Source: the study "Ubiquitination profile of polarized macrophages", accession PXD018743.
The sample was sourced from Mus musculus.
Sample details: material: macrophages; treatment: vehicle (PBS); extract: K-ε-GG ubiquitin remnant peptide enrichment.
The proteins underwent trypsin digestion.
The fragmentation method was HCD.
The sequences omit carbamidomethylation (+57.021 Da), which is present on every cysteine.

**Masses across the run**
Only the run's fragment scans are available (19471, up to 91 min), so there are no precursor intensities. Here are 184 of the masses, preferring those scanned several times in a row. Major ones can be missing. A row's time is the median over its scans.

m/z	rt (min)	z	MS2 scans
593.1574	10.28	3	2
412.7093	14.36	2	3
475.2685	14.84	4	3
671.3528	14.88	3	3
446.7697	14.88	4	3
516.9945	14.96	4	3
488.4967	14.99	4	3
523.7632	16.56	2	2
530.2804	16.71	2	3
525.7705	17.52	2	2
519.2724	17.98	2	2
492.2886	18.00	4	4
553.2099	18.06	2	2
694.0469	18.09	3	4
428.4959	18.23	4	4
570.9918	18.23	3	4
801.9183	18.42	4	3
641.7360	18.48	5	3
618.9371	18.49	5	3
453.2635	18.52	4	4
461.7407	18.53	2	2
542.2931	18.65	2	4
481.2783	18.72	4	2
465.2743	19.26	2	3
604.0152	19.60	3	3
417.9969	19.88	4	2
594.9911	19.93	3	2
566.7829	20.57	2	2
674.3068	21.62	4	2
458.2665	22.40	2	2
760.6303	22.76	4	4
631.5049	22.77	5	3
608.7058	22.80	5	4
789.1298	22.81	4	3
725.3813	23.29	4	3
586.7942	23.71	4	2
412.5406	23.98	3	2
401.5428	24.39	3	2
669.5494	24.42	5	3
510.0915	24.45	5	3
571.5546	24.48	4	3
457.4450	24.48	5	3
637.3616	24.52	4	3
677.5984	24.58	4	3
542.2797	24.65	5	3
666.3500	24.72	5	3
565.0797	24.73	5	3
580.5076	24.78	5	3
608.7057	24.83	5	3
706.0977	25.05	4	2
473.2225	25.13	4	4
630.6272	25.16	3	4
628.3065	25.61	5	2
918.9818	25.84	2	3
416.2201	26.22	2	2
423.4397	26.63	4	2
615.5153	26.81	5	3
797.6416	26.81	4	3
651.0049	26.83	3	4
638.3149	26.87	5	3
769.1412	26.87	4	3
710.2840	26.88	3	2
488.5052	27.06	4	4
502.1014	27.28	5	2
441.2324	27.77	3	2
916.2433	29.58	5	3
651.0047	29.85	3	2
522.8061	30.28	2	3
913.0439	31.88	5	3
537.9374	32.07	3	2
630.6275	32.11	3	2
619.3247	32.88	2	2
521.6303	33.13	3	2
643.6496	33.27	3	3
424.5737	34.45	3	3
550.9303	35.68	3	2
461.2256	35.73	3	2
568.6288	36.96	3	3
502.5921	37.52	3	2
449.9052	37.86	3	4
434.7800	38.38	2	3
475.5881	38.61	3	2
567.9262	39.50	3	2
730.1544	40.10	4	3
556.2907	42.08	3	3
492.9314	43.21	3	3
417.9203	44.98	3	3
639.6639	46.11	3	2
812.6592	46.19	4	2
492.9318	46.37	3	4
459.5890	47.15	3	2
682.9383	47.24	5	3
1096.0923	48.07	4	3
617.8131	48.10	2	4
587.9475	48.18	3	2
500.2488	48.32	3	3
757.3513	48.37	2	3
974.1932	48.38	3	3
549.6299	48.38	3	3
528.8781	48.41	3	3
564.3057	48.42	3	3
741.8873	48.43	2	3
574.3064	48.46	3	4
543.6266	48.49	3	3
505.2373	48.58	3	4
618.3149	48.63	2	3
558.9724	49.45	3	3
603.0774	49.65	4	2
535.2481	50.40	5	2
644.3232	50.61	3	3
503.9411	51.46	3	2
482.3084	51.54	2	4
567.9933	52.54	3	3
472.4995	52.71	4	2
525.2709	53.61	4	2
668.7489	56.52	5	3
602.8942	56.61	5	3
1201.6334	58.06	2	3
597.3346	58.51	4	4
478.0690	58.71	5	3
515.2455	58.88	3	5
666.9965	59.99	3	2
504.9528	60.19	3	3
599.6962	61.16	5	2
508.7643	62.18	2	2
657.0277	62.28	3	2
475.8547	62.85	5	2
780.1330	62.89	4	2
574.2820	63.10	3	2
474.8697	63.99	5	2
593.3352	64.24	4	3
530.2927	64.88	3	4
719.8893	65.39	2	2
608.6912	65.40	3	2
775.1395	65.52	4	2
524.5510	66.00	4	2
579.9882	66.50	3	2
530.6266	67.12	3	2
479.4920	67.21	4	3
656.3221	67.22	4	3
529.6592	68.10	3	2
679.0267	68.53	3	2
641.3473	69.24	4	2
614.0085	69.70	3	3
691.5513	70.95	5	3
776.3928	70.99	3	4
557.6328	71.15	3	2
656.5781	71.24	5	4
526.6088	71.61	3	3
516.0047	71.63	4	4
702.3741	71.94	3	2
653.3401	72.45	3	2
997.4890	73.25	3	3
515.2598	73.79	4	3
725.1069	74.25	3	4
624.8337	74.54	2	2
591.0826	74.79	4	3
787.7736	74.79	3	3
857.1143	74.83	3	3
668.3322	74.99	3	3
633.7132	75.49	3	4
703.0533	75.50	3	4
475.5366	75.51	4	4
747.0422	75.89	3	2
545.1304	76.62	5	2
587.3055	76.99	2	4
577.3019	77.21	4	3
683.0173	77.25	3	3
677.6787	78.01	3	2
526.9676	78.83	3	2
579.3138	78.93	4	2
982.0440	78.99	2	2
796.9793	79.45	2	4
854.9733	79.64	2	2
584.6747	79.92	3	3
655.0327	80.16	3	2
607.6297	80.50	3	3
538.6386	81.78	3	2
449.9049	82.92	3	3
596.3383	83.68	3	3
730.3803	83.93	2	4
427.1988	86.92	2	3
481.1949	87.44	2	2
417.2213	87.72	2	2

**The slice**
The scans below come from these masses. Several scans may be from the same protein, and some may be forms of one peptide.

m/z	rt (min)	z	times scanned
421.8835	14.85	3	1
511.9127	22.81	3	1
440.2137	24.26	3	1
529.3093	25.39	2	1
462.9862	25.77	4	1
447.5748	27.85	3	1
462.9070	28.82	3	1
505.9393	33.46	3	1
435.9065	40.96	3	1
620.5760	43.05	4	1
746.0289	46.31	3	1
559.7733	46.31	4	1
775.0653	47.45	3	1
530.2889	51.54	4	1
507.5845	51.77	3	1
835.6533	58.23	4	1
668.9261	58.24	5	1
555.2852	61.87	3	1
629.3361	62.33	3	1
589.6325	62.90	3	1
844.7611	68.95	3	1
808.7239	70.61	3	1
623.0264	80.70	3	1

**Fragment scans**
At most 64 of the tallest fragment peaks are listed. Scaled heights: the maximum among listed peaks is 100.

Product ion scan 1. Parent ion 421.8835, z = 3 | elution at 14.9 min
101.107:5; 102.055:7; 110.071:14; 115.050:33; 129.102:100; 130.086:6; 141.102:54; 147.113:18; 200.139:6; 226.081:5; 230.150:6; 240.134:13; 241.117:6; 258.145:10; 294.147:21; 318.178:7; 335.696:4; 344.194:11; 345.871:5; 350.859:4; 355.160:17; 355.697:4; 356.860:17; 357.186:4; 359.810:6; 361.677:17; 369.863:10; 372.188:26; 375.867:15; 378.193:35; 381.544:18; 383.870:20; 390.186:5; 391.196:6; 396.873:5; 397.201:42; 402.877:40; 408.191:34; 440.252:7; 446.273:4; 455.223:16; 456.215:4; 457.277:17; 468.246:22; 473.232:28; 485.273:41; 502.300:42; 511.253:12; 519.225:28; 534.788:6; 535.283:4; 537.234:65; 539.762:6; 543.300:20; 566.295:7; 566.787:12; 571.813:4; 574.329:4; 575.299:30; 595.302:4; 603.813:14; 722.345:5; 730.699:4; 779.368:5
Possible identities:
* KENIK[GG]ENM[Oxidation]K, confident
Peak identities:
y1	147.113
y2	294.147
y3	408.191
y4	537.234
y5	779.368
y5++	390.186
b2	258.145
b3	372.188
b4	485.273
y1-H2O	129.102
y1-NH3	130.086
y4-CH4SO	473.232
y4-H2O	519.225
b2-H2O	240.134
b2-NH3	241.117
b3-NH3	355.160
b4-NH3	468.246
b5-NH3++	355.697
a1	101.107
a2	230.150
a3	344.194
a4	457.277
imm E	102.055

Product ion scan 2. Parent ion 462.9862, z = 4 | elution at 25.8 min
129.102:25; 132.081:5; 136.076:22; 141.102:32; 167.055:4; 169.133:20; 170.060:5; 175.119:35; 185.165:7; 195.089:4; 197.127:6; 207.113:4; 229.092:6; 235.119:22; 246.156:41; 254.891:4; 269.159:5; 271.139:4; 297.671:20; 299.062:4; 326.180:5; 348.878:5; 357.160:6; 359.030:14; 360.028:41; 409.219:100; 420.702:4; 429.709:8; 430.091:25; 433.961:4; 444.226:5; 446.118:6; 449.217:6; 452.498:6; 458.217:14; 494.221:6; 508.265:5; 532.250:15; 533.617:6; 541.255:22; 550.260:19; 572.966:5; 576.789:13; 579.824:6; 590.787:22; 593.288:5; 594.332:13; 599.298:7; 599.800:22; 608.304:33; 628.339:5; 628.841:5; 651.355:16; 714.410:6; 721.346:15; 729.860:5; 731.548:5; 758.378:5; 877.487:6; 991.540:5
Possible identities:
* HPVCVQHGPSVK[GG]YAR, confident
Peak identities:
y1	175.119
y2	246.156
y3	409.219
y4	651.355
y4++	326.180
y8	991.540
y12++	758.378
b2	235.119
b4	494.221
b5	593.288
b6	721.346
b7++	429.709
b8++	458.217
b10++	550.260
b11++	599.800
b7-H2O++	420.702
b8-H2O++	449.217
b10-H2O++	541.255
b11-H2O++	590.787
internal PV-CO	169.133
internal HG	195.089
internal PV	197.127
internal PVC	357.160
imm Y	136.076

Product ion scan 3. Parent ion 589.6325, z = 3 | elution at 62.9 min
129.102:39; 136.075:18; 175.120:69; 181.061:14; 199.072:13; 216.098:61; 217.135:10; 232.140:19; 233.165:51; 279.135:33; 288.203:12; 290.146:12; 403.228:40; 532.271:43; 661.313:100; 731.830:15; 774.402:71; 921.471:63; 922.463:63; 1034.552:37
Possible identities:
* SQDTGK[GG]LFIEELDR as its M+2 isotope, confident
Peak identities:
y1	175.120
y2	290.146
y3	403.228
y4	532.271
y5	661.313
y6	774.402
y7	921.471
y8	1034.552
b2	216.098
b2-NH3	199.072

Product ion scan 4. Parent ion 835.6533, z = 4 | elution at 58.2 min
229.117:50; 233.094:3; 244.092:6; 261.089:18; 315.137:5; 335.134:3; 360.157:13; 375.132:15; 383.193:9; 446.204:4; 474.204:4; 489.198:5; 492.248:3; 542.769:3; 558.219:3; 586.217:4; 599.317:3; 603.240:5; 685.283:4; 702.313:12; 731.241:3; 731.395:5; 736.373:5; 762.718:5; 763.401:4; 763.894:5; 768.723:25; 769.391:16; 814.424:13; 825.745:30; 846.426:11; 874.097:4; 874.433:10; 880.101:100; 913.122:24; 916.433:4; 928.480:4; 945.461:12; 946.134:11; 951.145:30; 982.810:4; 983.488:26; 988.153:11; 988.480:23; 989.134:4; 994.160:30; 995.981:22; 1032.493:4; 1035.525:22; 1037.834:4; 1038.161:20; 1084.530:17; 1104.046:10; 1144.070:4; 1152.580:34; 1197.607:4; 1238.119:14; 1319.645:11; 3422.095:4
Possible identities:
* DLMENVYGNPHSQNITSK[GG]LTHDTVEQVR, confident
Peak identities:
y6	731.395
y7	846.426
y8	983.488
y8++	492.248
y9	1084.530
y9++	542.769
y10	1197.607
y10++	599.317
y12++	763.894
y13++	814.424
y17++	1035.525
y18++	1104.046
y18+++	736.373
y19++	1152.580
y19+++	768.723
y21++	1238.119
y21+++	825.745
y22++	1319.645
y22+++	880.101
y23+++	913.122
y24+++	951.145
y25+++	994.160
y26+++	1037.834
b2	229.117
b3	360.157
b4	489.198
b5	603.240
b6	702.313
y19-NH3++	1144.070
b5-NH3	586.217
b6-NH3	685.283
internal ME-CO	233.094
internal EN	244.092
internal ME	261.089
internal YGN	335.134
internal MEN	375.132

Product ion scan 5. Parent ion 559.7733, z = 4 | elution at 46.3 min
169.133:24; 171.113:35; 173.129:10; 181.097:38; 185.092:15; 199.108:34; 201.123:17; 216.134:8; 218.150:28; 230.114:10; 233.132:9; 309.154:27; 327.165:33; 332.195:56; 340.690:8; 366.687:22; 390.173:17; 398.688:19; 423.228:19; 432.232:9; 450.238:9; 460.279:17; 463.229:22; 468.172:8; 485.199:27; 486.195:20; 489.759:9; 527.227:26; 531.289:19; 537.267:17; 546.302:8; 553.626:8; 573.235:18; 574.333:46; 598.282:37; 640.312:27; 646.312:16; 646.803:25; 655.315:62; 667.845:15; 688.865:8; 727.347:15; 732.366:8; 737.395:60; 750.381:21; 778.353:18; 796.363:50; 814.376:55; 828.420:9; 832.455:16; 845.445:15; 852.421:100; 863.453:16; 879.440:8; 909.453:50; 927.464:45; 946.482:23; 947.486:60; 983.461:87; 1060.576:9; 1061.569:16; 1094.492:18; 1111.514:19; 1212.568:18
Possible identities:
* M[Oxidation]LEHLSSLPTQMDYK[GG]GQK, confident
Peak identities:
y3	332.195
y4	574.333
y5	737.395
y6	852.421
y7	983.461
y8	1111.514
y9	1212.568
y10++	655.315
b3	390.173
b4	527.227
b5	640.312
b6	727.347
b7	814.376
b8	927.464
y8-NH3	1094.492
y9-NH3++	598.282
y10-H2O++	646.312
y10-NH3++	646.803
b4-CH4SO	463.229
b7-CH4SO	750.381
b7-H2O	796.363
b7-H2O++	398.688
b8-H2O	909.453
b10-CH4SO	1061.569
a2	233.132
internal PT-CO	171.113
internal LS-CO	173.129
internal PT-H2O	181.097
internal PT	199.108
internal LS	201.123
internal TQ	230.114
internal PTQ-H2O	309.154
internal PTQ	327.165
internal PTQMD	573.235

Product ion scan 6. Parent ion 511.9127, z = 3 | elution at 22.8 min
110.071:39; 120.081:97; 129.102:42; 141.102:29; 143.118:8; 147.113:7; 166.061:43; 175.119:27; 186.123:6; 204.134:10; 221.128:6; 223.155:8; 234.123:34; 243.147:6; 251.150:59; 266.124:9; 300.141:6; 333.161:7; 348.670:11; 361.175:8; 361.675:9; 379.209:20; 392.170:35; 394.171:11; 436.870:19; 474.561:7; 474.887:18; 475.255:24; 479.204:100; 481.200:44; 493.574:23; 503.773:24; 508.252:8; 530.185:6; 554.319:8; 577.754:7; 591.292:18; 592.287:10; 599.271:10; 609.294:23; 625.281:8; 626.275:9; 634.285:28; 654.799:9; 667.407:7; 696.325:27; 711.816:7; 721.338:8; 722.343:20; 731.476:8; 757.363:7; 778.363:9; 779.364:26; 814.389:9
Possible identities:
* IHQETFGK[GG]SGCR, confident
Peak identities:
y1	175.119
y3	392.170
y4	479.204
y5	721.338
y5++	361.175
y6	778.363
b2	251.150
b3	379.209
b4	508.252
b5	609.294
b5-H2O	591.292
a2	223.155
internal HQ	266.124
imm H	110.071
imm F	120.081

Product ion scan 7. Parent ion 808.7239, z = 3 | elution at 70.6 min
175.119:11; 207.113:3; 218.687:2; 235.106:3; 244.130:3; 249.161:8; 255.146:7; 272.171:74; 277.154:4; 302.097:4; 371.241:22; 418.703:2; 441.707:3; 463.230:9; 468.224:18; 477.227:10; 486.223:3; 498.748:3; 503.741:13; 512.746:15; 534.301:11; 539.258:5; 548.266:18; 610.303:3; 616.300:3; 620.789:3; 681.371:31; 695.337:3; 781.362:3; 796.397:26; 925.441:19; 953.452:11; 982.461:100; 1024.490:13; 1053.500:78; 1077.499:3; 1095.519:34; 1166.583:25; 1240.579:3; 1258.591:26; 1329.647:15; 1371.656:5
Possible identities:
* K[GG]GYFGGGTAAAYLAGEDFYVPR, confident
Peak identities:
y1	175.119
y2	272.171
y3	371.241
y4	534.301
y5	681.371
y6	796.397
y7	925.441
y8	982.461
y9	1053.500
y10	1166.583
y11	1329.647
b3	463.230
b4	610.303
b7	781.362
b8++	441.707
b9	953.452
b9++	477.227
b10	1024.490
b10++	512.746
b11	1095.519
b11++	548.266
b12	1258.591
b13	1371.656
y2-NH3	255.146
b9-H2O++	468.224
b10-H2O++	503.741
b11-H2O	1077.499
b11-H2O++	539.258
b12-H2O	1240.579
b12-H2O++	620.789
internal AY-CO	207.113
internal AY	235.106
internal TAA	244.130
internal YL-CO	249.161
internal YL	277.154
internal GED	302.097

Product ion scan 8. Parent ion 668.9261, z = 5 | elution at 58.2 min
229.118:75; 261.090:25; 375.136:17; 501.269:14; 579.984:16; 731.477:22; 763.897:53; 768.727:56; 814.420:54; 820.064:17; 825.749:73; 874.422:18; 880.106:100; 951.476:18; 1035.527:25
Possible identities:
* DLMENVYGNPHSQNITSK[GG]LTHDTVEQVR as its M+1 isotope, probable
Peak identities:
y12++	763.897
y13++	814.420
y17++	1035.527
y19+++	768.727
y21+++	825.749
y22+++	880.106
b2	229.118
internal ME	261.090
internal MEN	375.136

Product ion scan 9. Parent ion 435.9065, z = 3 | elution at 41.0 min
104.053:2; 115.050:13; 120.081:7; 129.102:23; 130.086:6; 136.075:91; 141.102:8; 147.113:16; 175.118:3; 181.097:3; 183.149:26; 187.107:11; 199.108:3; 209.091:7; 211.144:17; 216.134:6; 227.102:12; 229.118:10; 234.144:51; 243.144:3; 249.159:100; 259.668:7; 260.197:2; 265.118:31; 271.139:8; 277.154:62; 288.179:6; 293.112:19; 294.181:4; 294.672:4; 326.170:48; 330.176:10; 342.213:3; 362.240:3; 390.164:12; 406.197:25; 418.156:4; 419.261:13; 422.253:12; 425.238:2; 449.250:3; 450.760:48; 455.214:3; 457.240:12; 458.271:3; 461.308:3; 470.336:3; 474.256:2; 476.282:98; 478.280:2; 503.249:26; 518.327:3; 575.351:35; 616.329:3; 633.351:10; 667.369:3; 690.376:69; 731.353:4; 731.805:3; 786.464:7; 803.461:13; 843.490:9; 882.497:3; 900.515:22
Possible identities:
* IYEPLDVK[GG]SK, confident
Peak identities:
y1	147.113
y2	234.144
y3	476.282
y4	575.351
y4++	288.179
y5	690.376
y6	803.461
y7	900.515
y7++	450.760
b2	277.154
b3	406.197
b4	503.249
b5	616.329
b6	731.353
y1-H2O	129.102
y1-NH3	130.086
y2-H2O	216.134
y3-H2O	458.271
y7-H2O	882.497
a2	249.159
internal PL-CO	183.149
internal EP-CO	199.108
internal EP-H2O	209.091
internal PL	211.144
internal EP	227.102
internal LD	229.118
internal YE-CO	265.118
internal YE	293.112
internal PLD	326.170
internal K[GG]S	330.176
internal VK[GG]	342.213
internal YEP	390.164
internal PLDV	425.238
internal EPLD	455.214
internal DVK[GG]	457.240
imm Y	136.075

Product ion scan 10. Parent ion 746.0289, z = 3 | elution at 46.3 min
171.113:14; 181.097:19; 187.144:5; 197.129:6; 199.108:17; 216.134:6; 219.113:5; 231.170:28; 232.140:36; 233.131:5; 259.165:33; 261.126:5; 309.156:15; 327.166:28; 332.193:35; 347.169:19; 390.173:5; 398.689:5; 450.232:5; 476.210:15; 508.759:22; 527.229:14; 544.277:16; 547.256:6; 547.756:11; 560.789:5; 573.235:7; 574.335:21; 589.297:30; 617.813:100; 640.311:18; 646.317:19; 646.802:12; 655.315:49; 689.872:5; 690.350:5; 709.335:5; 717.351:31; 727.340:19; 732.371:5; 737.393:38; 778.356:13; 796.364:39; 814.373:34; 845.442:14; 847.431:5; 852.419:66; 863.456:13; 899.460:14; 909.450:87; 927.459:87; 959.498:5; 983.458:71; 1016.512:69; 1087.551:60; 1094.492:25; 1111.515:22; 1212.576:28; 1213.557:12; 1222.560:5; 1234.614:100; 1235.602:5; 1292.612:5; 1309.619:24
Same neutral mass as scan 5, in a different charge state and at about the same time. Shared peaks include that scan's y3, y4, y5, y6, y7, y8, y9 and y10++.
Possible identities:
* M[Oxidation]LEHLSSLPTQMDYK[GG]GQK, confident
Peak identities:
y3	332.193
y4	574.335
y5	737.393
y6	852.419
y7	983.458
y8	1111.515
y9	1212.576
y10	1309.619
y10++	655.315
b2	261.126
b3	390.173
b4	527.229
b5	640.311
b6	727.340
b7	814.373
b8	927.459
y8-NH3	1094.492
y8-H2O++	547.256
y8-NH3++	547.756
y10-H2O++	646.317
y10-NH3++	646.802
b2-CH4SO	197.129
b6-H2O	709.335
b7-H2O	796.364
b7-H2O++	398.689
b8-CH4SO	863.456
b8-H2O	909.450
b11-H2O	1235.602
a2	233.131
a8	899.460
internal PT-CO	171.113
internal PT-H2O	181.097
internal PT	199.108
internal PTQ-H2O	309.156
internal PTQ	327.166
internal PTQMD	573.235

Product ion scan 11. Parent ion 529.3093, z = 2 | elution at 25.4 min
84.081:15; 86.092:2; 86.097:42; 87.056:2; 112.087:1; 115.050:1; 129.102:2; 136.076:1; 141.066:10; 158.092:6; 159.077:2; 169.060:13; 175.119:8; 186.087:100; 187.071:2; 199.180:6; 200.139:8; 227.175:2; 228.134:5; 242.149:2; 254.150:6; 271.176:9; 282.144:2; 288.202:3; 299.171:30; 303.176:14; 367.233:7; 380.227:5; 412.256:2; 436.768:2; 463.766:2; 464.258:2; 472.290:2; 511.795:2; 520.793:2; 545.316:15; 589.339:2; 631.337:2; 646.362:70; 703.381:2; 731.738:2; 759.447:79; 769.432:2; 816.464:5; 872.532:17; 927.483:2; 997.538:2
Possible identities:
* ANIITK[GG]GAR, confident
Peak identities:
y1	175.119
y3	303.176
y4	545.316
y5	646.362
y6	759.447
y6++	380.227
y7	872.532
y7++	436.768
b2	186.087
b3	299.171
b4	412.256
b2-NH3	169.060
b3-NH3	282.144
a2	158.092
a3	271.176
parent-NH3++	520.793
internal II-CO	199.180
internal NI-CO	200.139
internal II	227.175
internal NI	228.134
imm L/I	86.097
imm N	87.056
imm R-NH3	112.087

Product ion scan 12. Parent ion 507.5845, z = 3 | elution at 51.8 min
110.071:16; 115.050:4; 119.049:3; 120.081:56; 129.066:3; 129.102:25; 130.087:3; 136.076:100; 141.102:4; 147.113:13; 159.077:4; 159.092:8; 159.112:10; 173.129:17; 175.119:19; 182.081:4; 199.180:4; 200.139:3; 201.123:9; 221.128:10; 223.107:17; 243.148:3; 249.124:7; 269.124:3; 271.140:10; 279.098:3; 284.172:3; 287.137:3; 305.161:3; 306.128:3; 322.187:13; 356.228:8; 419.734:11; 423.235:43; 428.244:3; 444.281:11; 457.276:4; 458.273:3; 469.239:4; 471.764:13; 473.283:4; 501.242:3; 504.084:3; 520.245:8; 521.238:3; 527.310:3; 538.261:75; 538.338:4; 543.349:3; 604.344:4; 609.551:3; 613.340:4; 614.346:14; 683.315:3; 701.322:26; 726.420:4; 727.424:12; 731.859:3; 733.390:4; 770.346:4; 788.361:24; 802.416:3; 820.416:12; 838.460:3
Possible identities:
* LK[GG]TFESYDTFR, confident
Peak identities:
y1	175.119
y2	322.187
y3	423.235
y4	538.261
y5	701.322
y6	788.361
b2	356.228
b3	457.276
b4	604.344
b5	733.390
b6	820.416
y2-NH3	305.161
y4-NH3	521.238
y5-H2O	683.315
y6-H2O	770.346
internal TF-CO	221.128
internal TF	249.124
internal YD	279.098
imm F	120.081
imm Y	136.076

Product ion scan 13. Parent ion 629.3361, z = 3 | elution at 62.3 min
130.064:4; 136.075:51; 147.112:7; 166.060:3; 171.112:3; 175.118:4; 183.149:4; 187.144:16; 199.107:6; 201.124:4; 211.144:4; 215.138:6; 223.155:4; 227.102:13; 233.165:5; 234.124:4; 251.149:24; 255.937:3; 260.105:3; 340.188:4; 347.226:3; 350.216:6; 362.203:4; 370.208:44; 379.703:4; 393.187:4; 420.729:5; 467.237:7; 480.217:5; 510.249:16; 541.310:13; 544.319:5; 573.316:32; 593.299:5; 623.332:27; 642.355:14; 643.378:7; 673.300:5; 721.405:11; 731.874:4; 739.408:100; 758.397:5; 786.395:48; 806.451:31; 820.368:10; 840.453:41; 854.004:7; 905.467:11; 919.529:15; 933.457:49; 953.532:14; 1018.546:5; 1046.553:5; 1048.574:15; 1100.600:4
Possible identities:
* IHVCLYFITPTGHSLK, confident
Peak identities:
y1	147.112
y3	347.226
y5	541.310
y6	642.355
y7	739.408
y7++	370.208
y8	840.453
y8++	420.729
y9	953.532
y10	1100.600
b2	251.149
b3	350.216
b4	510.249
b5	623.332
b6	786.395
b7	933.457
b7++	467.237
b8	1046.553
y7-H2O	721.405
a2	223.155
a6	758.397
a7	905.467
a8	1018.546
internal TP-CO	171.112
internal IT-CO	187.144
internal TP	199.107
internal SL	201.124
internal IT	215.138
internal VC	260.105
internal FIT	362.203
internal PTGH	393.187
internal PTGHS	480.217
internal PTGHSL	593.299
imm Y	136.075

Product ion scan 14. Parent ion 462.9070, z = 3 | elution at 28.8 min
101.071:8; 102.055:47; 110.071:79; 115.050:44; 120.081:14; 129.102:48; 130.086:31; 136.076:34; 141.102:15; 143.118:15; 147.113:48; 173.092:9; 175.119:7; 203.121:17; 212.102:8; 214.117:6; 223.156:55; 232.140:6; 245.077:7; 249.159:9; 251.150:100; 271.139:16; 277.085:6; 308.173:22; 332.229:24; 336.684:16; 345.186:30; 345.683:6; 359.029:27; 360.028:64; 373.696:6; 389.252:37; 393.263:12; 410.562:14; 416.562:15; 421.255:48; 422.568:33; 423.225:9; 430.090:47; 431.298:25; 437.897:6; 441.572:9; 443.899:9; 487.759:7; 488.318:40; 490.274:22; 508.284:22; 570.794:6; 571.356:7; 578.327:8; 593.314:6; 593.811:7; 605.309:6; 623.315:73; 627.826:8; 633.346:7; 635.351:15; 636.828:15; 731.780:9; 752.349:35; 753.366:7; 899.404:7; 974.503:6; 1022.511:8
Possible identities:
* HLGLSDEM[Oxidation]VK[GG]K, confident
Peak identities:
y1	147.113
y2	389.252
y3	488.318
y4	635.351
b2	251.150
b3	308.173
b4	421.255
b5	508.284
b6	623.315
b7	752.349
b8	899.404
y1-H2O	129.102
y1-NH3	130.086
y4-CH4SO	571.356
y5-H2O++	373.696
b5-H2O	490.274
b6-H2O	605.309
a2	223.156
a4	393.263
parent-CH4SO+++	441.572
internal DE	245.077
internal EM[Oxidation]	277.085
imm E	102.055
imm H	110.071

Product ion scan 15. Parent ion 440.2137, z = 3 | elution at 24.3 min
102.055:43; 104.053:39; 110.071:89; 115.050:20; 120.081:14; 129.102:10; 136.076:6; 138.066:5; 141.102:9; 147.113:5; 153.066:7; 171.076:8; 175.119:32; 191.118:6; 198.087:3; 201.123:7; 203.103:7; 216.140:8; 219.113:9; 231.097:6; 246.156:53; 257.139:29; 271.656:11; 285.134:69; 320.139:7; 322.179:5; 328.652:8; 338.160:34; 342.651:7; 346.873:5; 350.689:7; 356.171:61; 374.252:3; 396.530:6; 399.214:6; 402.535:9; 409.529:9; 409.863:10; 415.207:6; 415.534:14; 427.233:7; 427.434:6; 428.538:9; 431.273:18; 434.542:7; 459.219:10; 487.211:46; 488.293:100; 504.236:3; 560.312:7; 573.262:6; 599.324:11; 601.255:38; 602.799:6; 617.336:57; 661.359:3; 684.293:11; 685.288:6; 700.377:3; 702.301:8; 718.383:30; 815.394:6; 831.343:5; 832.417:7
Possible identities: none found

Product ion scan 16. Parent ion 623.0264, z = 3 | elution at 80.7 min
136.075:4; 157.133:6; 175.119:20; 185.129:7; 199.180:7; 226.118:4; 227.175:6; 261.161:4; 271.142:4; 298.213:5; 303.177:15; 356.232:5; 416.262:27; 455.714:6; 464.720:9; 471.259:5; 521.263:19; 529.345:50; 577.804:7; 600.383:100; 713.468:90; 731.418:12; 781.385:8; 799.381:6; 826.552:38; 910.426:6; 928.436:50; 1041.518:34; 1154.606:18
Possible identities:
* LK[GG]DPSGSELLLAILQR, confident
Peak identities:
y1	175.119
y2	303.177
y3	416.262
y4	529.345
y5	600.383
y6	713.468
y7	826.552
b2	356.232
b3	471.259
b8	928.436
b8++	464.720
b9	1041.518
b9++	521.263
b10	1154.606
b10++	577.804
b7-H2O	781.385
b8-H2O	910.426
b8-H2O++	455.714
internal LA-CO	157.133
internal LA	185.129
internal LL-CO	199.180
internal LL	227.175
internal LLA	298.213

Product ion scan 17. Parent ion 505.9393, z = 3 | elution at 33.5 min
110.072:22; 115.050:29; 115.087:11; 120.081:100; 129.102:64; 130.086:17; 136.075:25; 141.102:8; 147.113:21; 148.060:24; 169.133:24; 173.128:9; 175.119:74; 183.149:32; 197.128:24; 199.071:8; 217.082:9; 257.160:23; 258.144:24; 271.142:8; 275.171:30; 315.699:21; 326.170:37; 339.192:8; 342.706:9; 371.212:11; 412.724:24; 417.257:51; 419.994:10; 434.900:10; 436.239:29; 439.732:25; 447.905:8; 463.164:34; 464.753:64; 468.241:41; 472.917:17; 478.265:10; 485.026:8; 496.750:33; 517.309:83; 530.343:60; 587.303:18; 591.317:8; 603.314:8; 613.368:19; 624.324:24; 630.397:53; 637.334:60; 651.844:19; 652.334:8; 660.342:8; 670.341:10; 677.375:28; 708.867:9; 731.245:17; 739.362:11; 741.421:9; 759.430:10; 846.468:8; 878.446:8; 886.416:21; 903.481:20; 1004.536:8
Possible identities:
* VPLDSTGSELK[GG]QK, confident
Peak identities:
y1	147.113
y2	275.171
y3	517.309
y4	630.397
y4++	315.699
y5	759.430
y6	846.468
y7	903.481
y8	1004.536
y11++	660.342
y12++	708.867
y12+++	472.917
b2	197.128
b7	670.341
b9	886.416
y1-H2O	129.102
y1-NH3	130.086
y2-H2O	257.160
y2-NH3	258.144
y4-NH3	613.368
y5-H2O	741.421
y5-H2O++	371.212
b7-H2O	652.334
b8-H2O	739.362
a2	169.133
internal PLD	326.170

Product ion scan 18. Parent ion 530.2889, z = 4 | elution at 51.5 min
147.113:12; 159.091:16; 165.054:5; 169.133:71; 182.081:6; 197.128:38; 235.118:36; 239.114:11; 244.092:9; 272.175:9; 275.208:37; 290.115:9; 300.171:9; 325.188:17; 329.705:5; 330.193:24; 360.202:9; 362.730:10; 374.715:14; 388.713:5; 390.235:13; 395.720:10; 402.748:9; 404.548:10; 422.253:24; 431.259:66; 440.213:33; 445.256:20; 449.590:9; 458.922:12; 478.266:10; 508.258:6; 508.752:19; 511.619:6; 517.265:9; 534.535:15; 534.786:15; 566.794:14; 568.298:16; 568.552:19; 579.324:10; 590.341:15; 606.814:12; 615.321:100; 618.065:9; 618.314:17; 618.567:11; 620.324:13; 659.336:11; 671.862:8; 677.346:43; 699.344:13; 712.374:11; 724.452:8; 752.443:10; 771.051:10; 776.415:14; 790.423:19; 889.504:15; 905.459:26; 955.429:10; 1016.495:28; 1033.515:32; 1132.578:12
Possible identities:
* HPLK[GG]WLPVQDLGTEDKK, confident
Peak identities:
y1	147.113
y2	275.208
y3	390.235
y5	620.324
y6	677.346
y7	790.423
y7++	395.720
y8	905.459
y9	1033.515
y9++	517.265
y10	1132.578
y10++	566.794
y11++	615.321
y12++	671.862
b2	235.118
b4	590.341
b5	776.415
b5++	388.713
b6	889.504
b6++	445.256
y6-H2O	659.336
y9-NH3	1016.495
y9-H2O++	508.258
y9-NH3++	508.752
y11-NH3++	606.814
b3-H2O	330.193
internal PV-CO	169.133
internal PV	197.128
internal QD	244.092
internal WL-CO	272.175
internal WL	300.171
internal PVQ	325.188
internal PVQD	440.213
internal PLK[GG]WL	752.443
imm W	159.091

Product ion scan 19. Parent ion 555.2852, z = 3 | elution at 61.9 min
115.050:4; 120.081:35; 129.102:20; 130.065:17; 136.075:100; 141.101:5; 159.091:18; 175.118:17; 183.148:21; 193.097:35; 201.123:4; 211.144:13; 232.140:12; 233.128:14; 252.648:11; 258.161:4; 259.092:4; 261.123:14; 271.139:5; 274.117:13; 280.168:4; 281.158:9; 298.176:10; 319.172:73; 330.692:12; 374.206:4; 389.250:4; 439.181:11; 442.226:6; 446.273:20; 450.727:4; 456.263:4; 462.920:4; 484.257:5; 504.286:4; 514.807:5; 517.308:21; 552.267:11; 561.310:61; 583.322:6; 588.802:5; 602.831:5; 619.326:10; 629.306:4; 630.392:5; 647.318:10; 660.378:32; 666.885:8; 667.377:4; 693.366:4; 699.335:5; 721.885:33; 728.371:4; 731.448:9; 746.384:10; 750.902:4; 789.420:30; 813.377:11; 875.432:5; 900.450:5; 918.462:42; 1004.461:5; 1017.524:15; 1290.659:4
Possible identities:
* YPLSWVEEVK[GG]SGR, confident
Peak identities:
y1	175.118
y2	232.140
y3	319.172
y4	561.310
y4++	281.158
y5	660.378
y5++	330.692
y6	789.420
y7	918.462
y8	1017.524
b2	261.123
b3	374.206
b5	647.318
b6	746.384
b7	875.432
b8	1004.461
y7-H2O	900.450
y7-H2O++	450.727
y11-H2O++	693.366
b5-H2O	629.306
b6-H2O	728.371
a2	233.128
a5	619.326
internal PL-CO	183.148
internal LS	201.123
internal PL	211.144
internal EE	259.092
internal SW	274.117
internal PLS-H2O	280.168
internal PLS	298.176
internal PLSW	484.257
internal PLSWV	583.322
imm Y	136.075
imm W	159.091

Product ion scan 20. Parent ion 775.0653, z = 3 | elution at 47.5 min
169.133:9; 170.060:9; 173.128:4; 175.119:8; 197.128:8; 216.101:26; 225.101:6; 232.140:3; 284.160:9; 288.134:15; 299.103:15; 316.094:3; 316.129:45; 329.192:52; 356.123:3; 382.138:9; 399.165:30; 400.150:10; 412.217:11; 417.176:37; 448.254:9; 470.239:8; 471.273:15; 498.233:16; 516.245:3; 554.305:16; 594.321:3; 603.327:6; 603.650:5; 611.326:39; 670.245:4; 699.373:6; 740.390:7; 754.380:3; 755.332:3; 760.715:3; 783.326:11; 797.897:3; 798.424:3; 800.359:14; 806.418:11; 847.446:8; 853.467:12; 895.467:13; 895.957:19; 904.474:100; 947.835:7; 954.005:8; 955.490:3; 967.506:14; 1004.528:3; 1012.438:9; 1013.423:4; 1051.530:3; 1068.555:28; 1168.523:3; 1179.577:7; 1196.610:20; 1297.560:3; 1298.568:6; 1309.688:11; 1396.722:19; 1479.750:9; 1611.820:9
Possible identities:
* WETVPVSQSLQTNK[GG]GPQPGR, confident
Peak identities:
y1	175.119
y2	232.140
y3	329.192
y5	554.305
y6	611.326
y7	853.467
y8	967.506
y9	1068.555
y10	1196.610
y11	1309.688
y12	1396.722
y14	1611.820
y14++	806.418
y16++	904.474
y17++	954.005
y18++	1004.528
b2	316.129
b3	417.176
b4	516.245
y9-NH3	1051.530
y10-NH3	1179.577
y13-NH3++	754.380
y14-NH3++	797.897
y16-H2O++	895.467
y16-NH3++	895.957
b3-H2O	399.165
b4-H2O	498.233
a2	288.134
internal VP-CO	169.133
internal VP	197.128
internal PVS	284.160
internal PVSQ	412.217

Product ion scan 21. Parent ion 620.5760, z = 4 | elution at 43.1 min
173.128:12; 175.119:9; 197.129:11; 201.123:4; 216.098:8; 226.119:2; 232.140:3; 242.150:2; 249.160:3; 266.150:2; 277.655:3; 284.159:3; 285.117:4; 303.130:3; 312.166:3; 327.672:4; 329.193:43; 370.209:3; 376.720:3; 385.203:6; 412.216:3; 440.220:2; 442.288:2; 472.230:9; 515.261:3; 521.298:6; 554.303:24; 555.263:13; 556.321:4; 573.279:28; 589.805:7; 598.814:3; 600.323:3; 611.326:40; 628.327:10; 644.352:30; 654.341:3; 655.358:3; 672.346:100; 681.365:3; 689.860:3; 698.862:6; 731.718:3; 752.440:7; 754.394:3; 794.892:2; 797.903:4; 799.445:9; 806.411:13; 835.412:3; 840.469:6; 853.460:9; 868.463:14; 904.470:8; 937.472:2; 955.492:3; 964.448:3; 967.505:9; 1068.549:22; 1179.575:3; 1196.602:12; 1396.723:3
Compared with scan 20, this peptide measures about 156.10 Da heavier. Recurring here: that scan's y6, y7, y8, y9, y10, y12, y14++ and y16++. Moved by the same mass: scan 20's b2 to 472.230 (b3 here), b3 to 573.279 (b4 here), b4 to 672.346 (b5 here).
Possible identities:
* RWETVPVSQSLQTNK[GG]GPQPGR, confident
Peak identities:
y1	175.119
y2	232.140
y3	329.193
y5	554.303
y5++	277.655
y6	611.326
y7	853.460
y8	967.505
y9	1068.549
y10	1196.602
y10++	598.814
y11++	655.358
y12	1396.723
y12++	698.862
y14++	806.411
y16++	904.470
b3	472.230
b4	573.279
b5	672.346
b6++	385.203
b7	868.463
b8	955.492
y3-NH3	312.166
y4-NH3	440.220
y10-NH3	1179.575
y10-H2O++	589.805
y12-H2O++	689.860
y14-NH3++	797.903
b4-H2O	555.263
b5-H2O	654.341
b5-H2O++	327.672
a5	644.352
a7	840.469
internal TV-CO	173.128
internal VP	197.129
internal TV	201.123
internal SQ	216.098
internal PQ	226.119
internal LQ	242.150
internal PVS-H2O	266.150
internal PVS	284.159
internal SQS-H2O	285.117
internal SQS	303.130
internal PVSQ	412.216

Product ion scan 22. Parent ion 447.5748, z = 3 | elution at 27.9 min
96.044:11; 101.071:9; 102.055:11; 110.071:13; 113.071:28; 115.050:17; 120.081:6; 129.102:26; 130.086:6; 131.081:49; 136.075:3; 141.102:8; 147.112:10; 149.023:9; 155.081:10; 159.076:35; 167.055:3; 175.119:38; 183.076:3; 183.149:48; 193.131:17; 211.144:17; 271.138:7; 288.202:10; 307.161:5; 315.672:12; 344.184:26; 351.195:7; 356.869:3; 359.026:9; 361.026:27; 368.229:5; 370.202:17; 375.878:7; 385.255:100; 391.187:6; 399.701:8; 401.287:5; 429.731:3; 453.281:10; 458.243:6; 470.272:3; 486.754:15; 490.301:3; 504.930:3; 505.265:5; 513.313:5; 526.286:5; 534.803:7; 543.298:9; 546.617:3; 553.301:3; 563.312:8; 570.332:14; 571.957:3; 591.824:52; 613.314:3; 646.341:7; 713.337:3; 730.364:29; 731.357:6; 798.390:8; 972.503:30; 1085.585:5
Possible identities:
* GTPIK[GG]CGQPIR, confident
Peak identities:
y1	175.119
y2	288.202
y3	385.255
y3++	193.131
y4	513.313
y5	570.332
y6	730.364
y7	972.503
y7++	486.754
y8	1085.585
y8++	543.298
y9++	591.824
b2	159.076
y3-NH3	368.229
y6-NH3	713.337
a2	131.081
internal PI-CO	183.149
internal PI	211.144
internal PIK[GG]	453.281
internal PIK[GG]C	613.314
internal PIK[GG]CGQ	798.390
imm Q	101.071

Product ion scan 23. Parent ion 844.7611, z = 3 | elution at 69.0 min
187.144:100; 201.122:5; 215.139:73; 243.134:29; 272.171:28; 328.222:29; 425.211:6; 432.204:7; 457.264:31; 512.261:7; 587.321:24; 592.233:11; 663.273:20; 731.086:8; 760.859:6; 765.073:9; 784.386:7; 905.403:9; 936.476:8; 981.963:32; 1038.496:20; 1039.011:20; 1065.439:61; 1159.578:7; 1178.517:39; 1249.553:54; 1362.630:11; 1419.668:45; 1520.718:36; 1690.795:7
Possible identities:
* TILELGSGAGLTGLAICK[GG]ACCPR, confident
Peak identities:
y2	272.171
y3	432.204
y4	592.233
y5	663.273
y6	905.403
y7	1065.439
y8	1178.517
y9	1249.553
y10	1362.630
y11	1419.668
y12	1520.718
y12++	760.859
y14	1690.795
y18++	981.963
y19++	1038.496
y21++	1159.578
b2	215.139
b3	328.222
b4	457.264
a2	187.144
internal LE	243.134

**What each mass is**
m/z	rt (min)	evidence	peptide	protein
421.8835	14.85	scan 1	KENIK[GG]ENM[Oxidation]K	Pla2g4a
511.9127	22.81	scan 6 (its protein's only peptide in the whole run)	IHQETFGK[GG]SGCR	Sf3b3 (rests on one peptide)
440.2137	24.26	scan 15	unknown	-
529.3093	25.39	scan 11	ANIITK[GG]GAR	Mocos
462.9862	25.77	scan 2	HPVCVQHGPSVK[GG]YAR	Eef2kmt
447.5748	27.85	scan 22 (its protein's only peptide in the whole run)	GTPIK[GG]CGQPIR	Sdf2 (rests on one peptide)
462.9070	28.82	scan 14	HLGLSDEM[Oxidation]VK[GG]K	Mocos
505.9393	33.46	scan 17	VPLDSTGSELK[GG]QK	Ubfd1
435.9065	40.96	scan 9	IYEPLDVK[GG]SK	Pla2g4a
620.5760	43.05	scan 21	RWETVPVSQSLQTNK[GG]GPQPGR	Vps36
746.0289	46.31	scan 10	M[Oxidation]LEHLSSLPTQMDYK[GG]GQK	Spcs1
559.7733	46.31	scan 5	M[Oxidation]LEHLSSLPTQMDYK[GG]GQK	Spcs1
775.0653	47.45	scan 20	WETVPVSQSLQTNK[GG]GPQPGR	Vps36
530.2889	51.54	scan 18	HPLK[GG]WLPVQDLGTEDKK	Spcs1
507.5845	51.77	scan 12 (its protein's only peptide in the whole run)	LK[GG]TFESYDTFR	Naip7 (or a close relative) (rests on one peptide)
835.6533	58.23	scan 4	DLMENVYGNPHSQNITSK[GG]LTHDTVEQVR	Mocos
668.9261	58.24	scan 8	DLMENVYGNPHSQNITSK[GG]LTHDTVEQVR as its M+1 isotope	Mocos
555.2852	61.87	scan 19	YPLSWVEEVK[GG]SGR	Mocos
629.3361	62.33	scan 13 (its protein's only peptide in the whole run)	IHVCLYFITPTGHSLK	Septin8 (or a close relative) (rests on one peptide)
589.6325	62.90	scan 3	SQDTGK[GG]LFIEELDR as its M+2 isotope	Eef2kmt
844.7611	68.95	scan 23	TILELGSGAGLTGLAICK[GG]ACCPR	Eef2kmt
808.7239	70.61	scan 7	K[GG]GYFGGGTAAAYLAGEDFYVPR	Mocos
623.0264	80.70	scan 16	LK[GG]DPSGSELLLAILQR	Eef2kmt

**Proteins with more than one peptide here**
- Scans 1 and 9: 2 peptides of Cytosolic phospholipase A2 (Pla2g4a, P47713). These scans cover residues 162-170 and 533-542 of its 748 residues.
- Scans 2, 3, 16 and 23: 4 peptides of Protein-lysine N-methyltransferase EEF2KMT (Eef2kmt, Q3UZW7). These scans cover residues 38-53, 57-71, 160-182 and 285-298 of its 335 residues.
- Scans 4, 7, 8, 11, 14 and 19: 5 peptides of Molybdenum cofactor sulfurase (Mocos, Q14CH1). These scans cover residues 71-98, 211-223, 287-308, 432-442 and 765-773 of its 862 residues.
- Scans 5, 10 and 18: 2 peptides of Signal peptidase complex subunit 1 (Spcs1, Q9D958). These scans cover residues 60-77 and 132-148 of its 161 residues.
- Scans 20 and 21: 2 peptides of Vacuolar protein-sorting-associated protein 36 (Vps36, Q91XD6). These scans cover residues 130-150 of its 386 residues.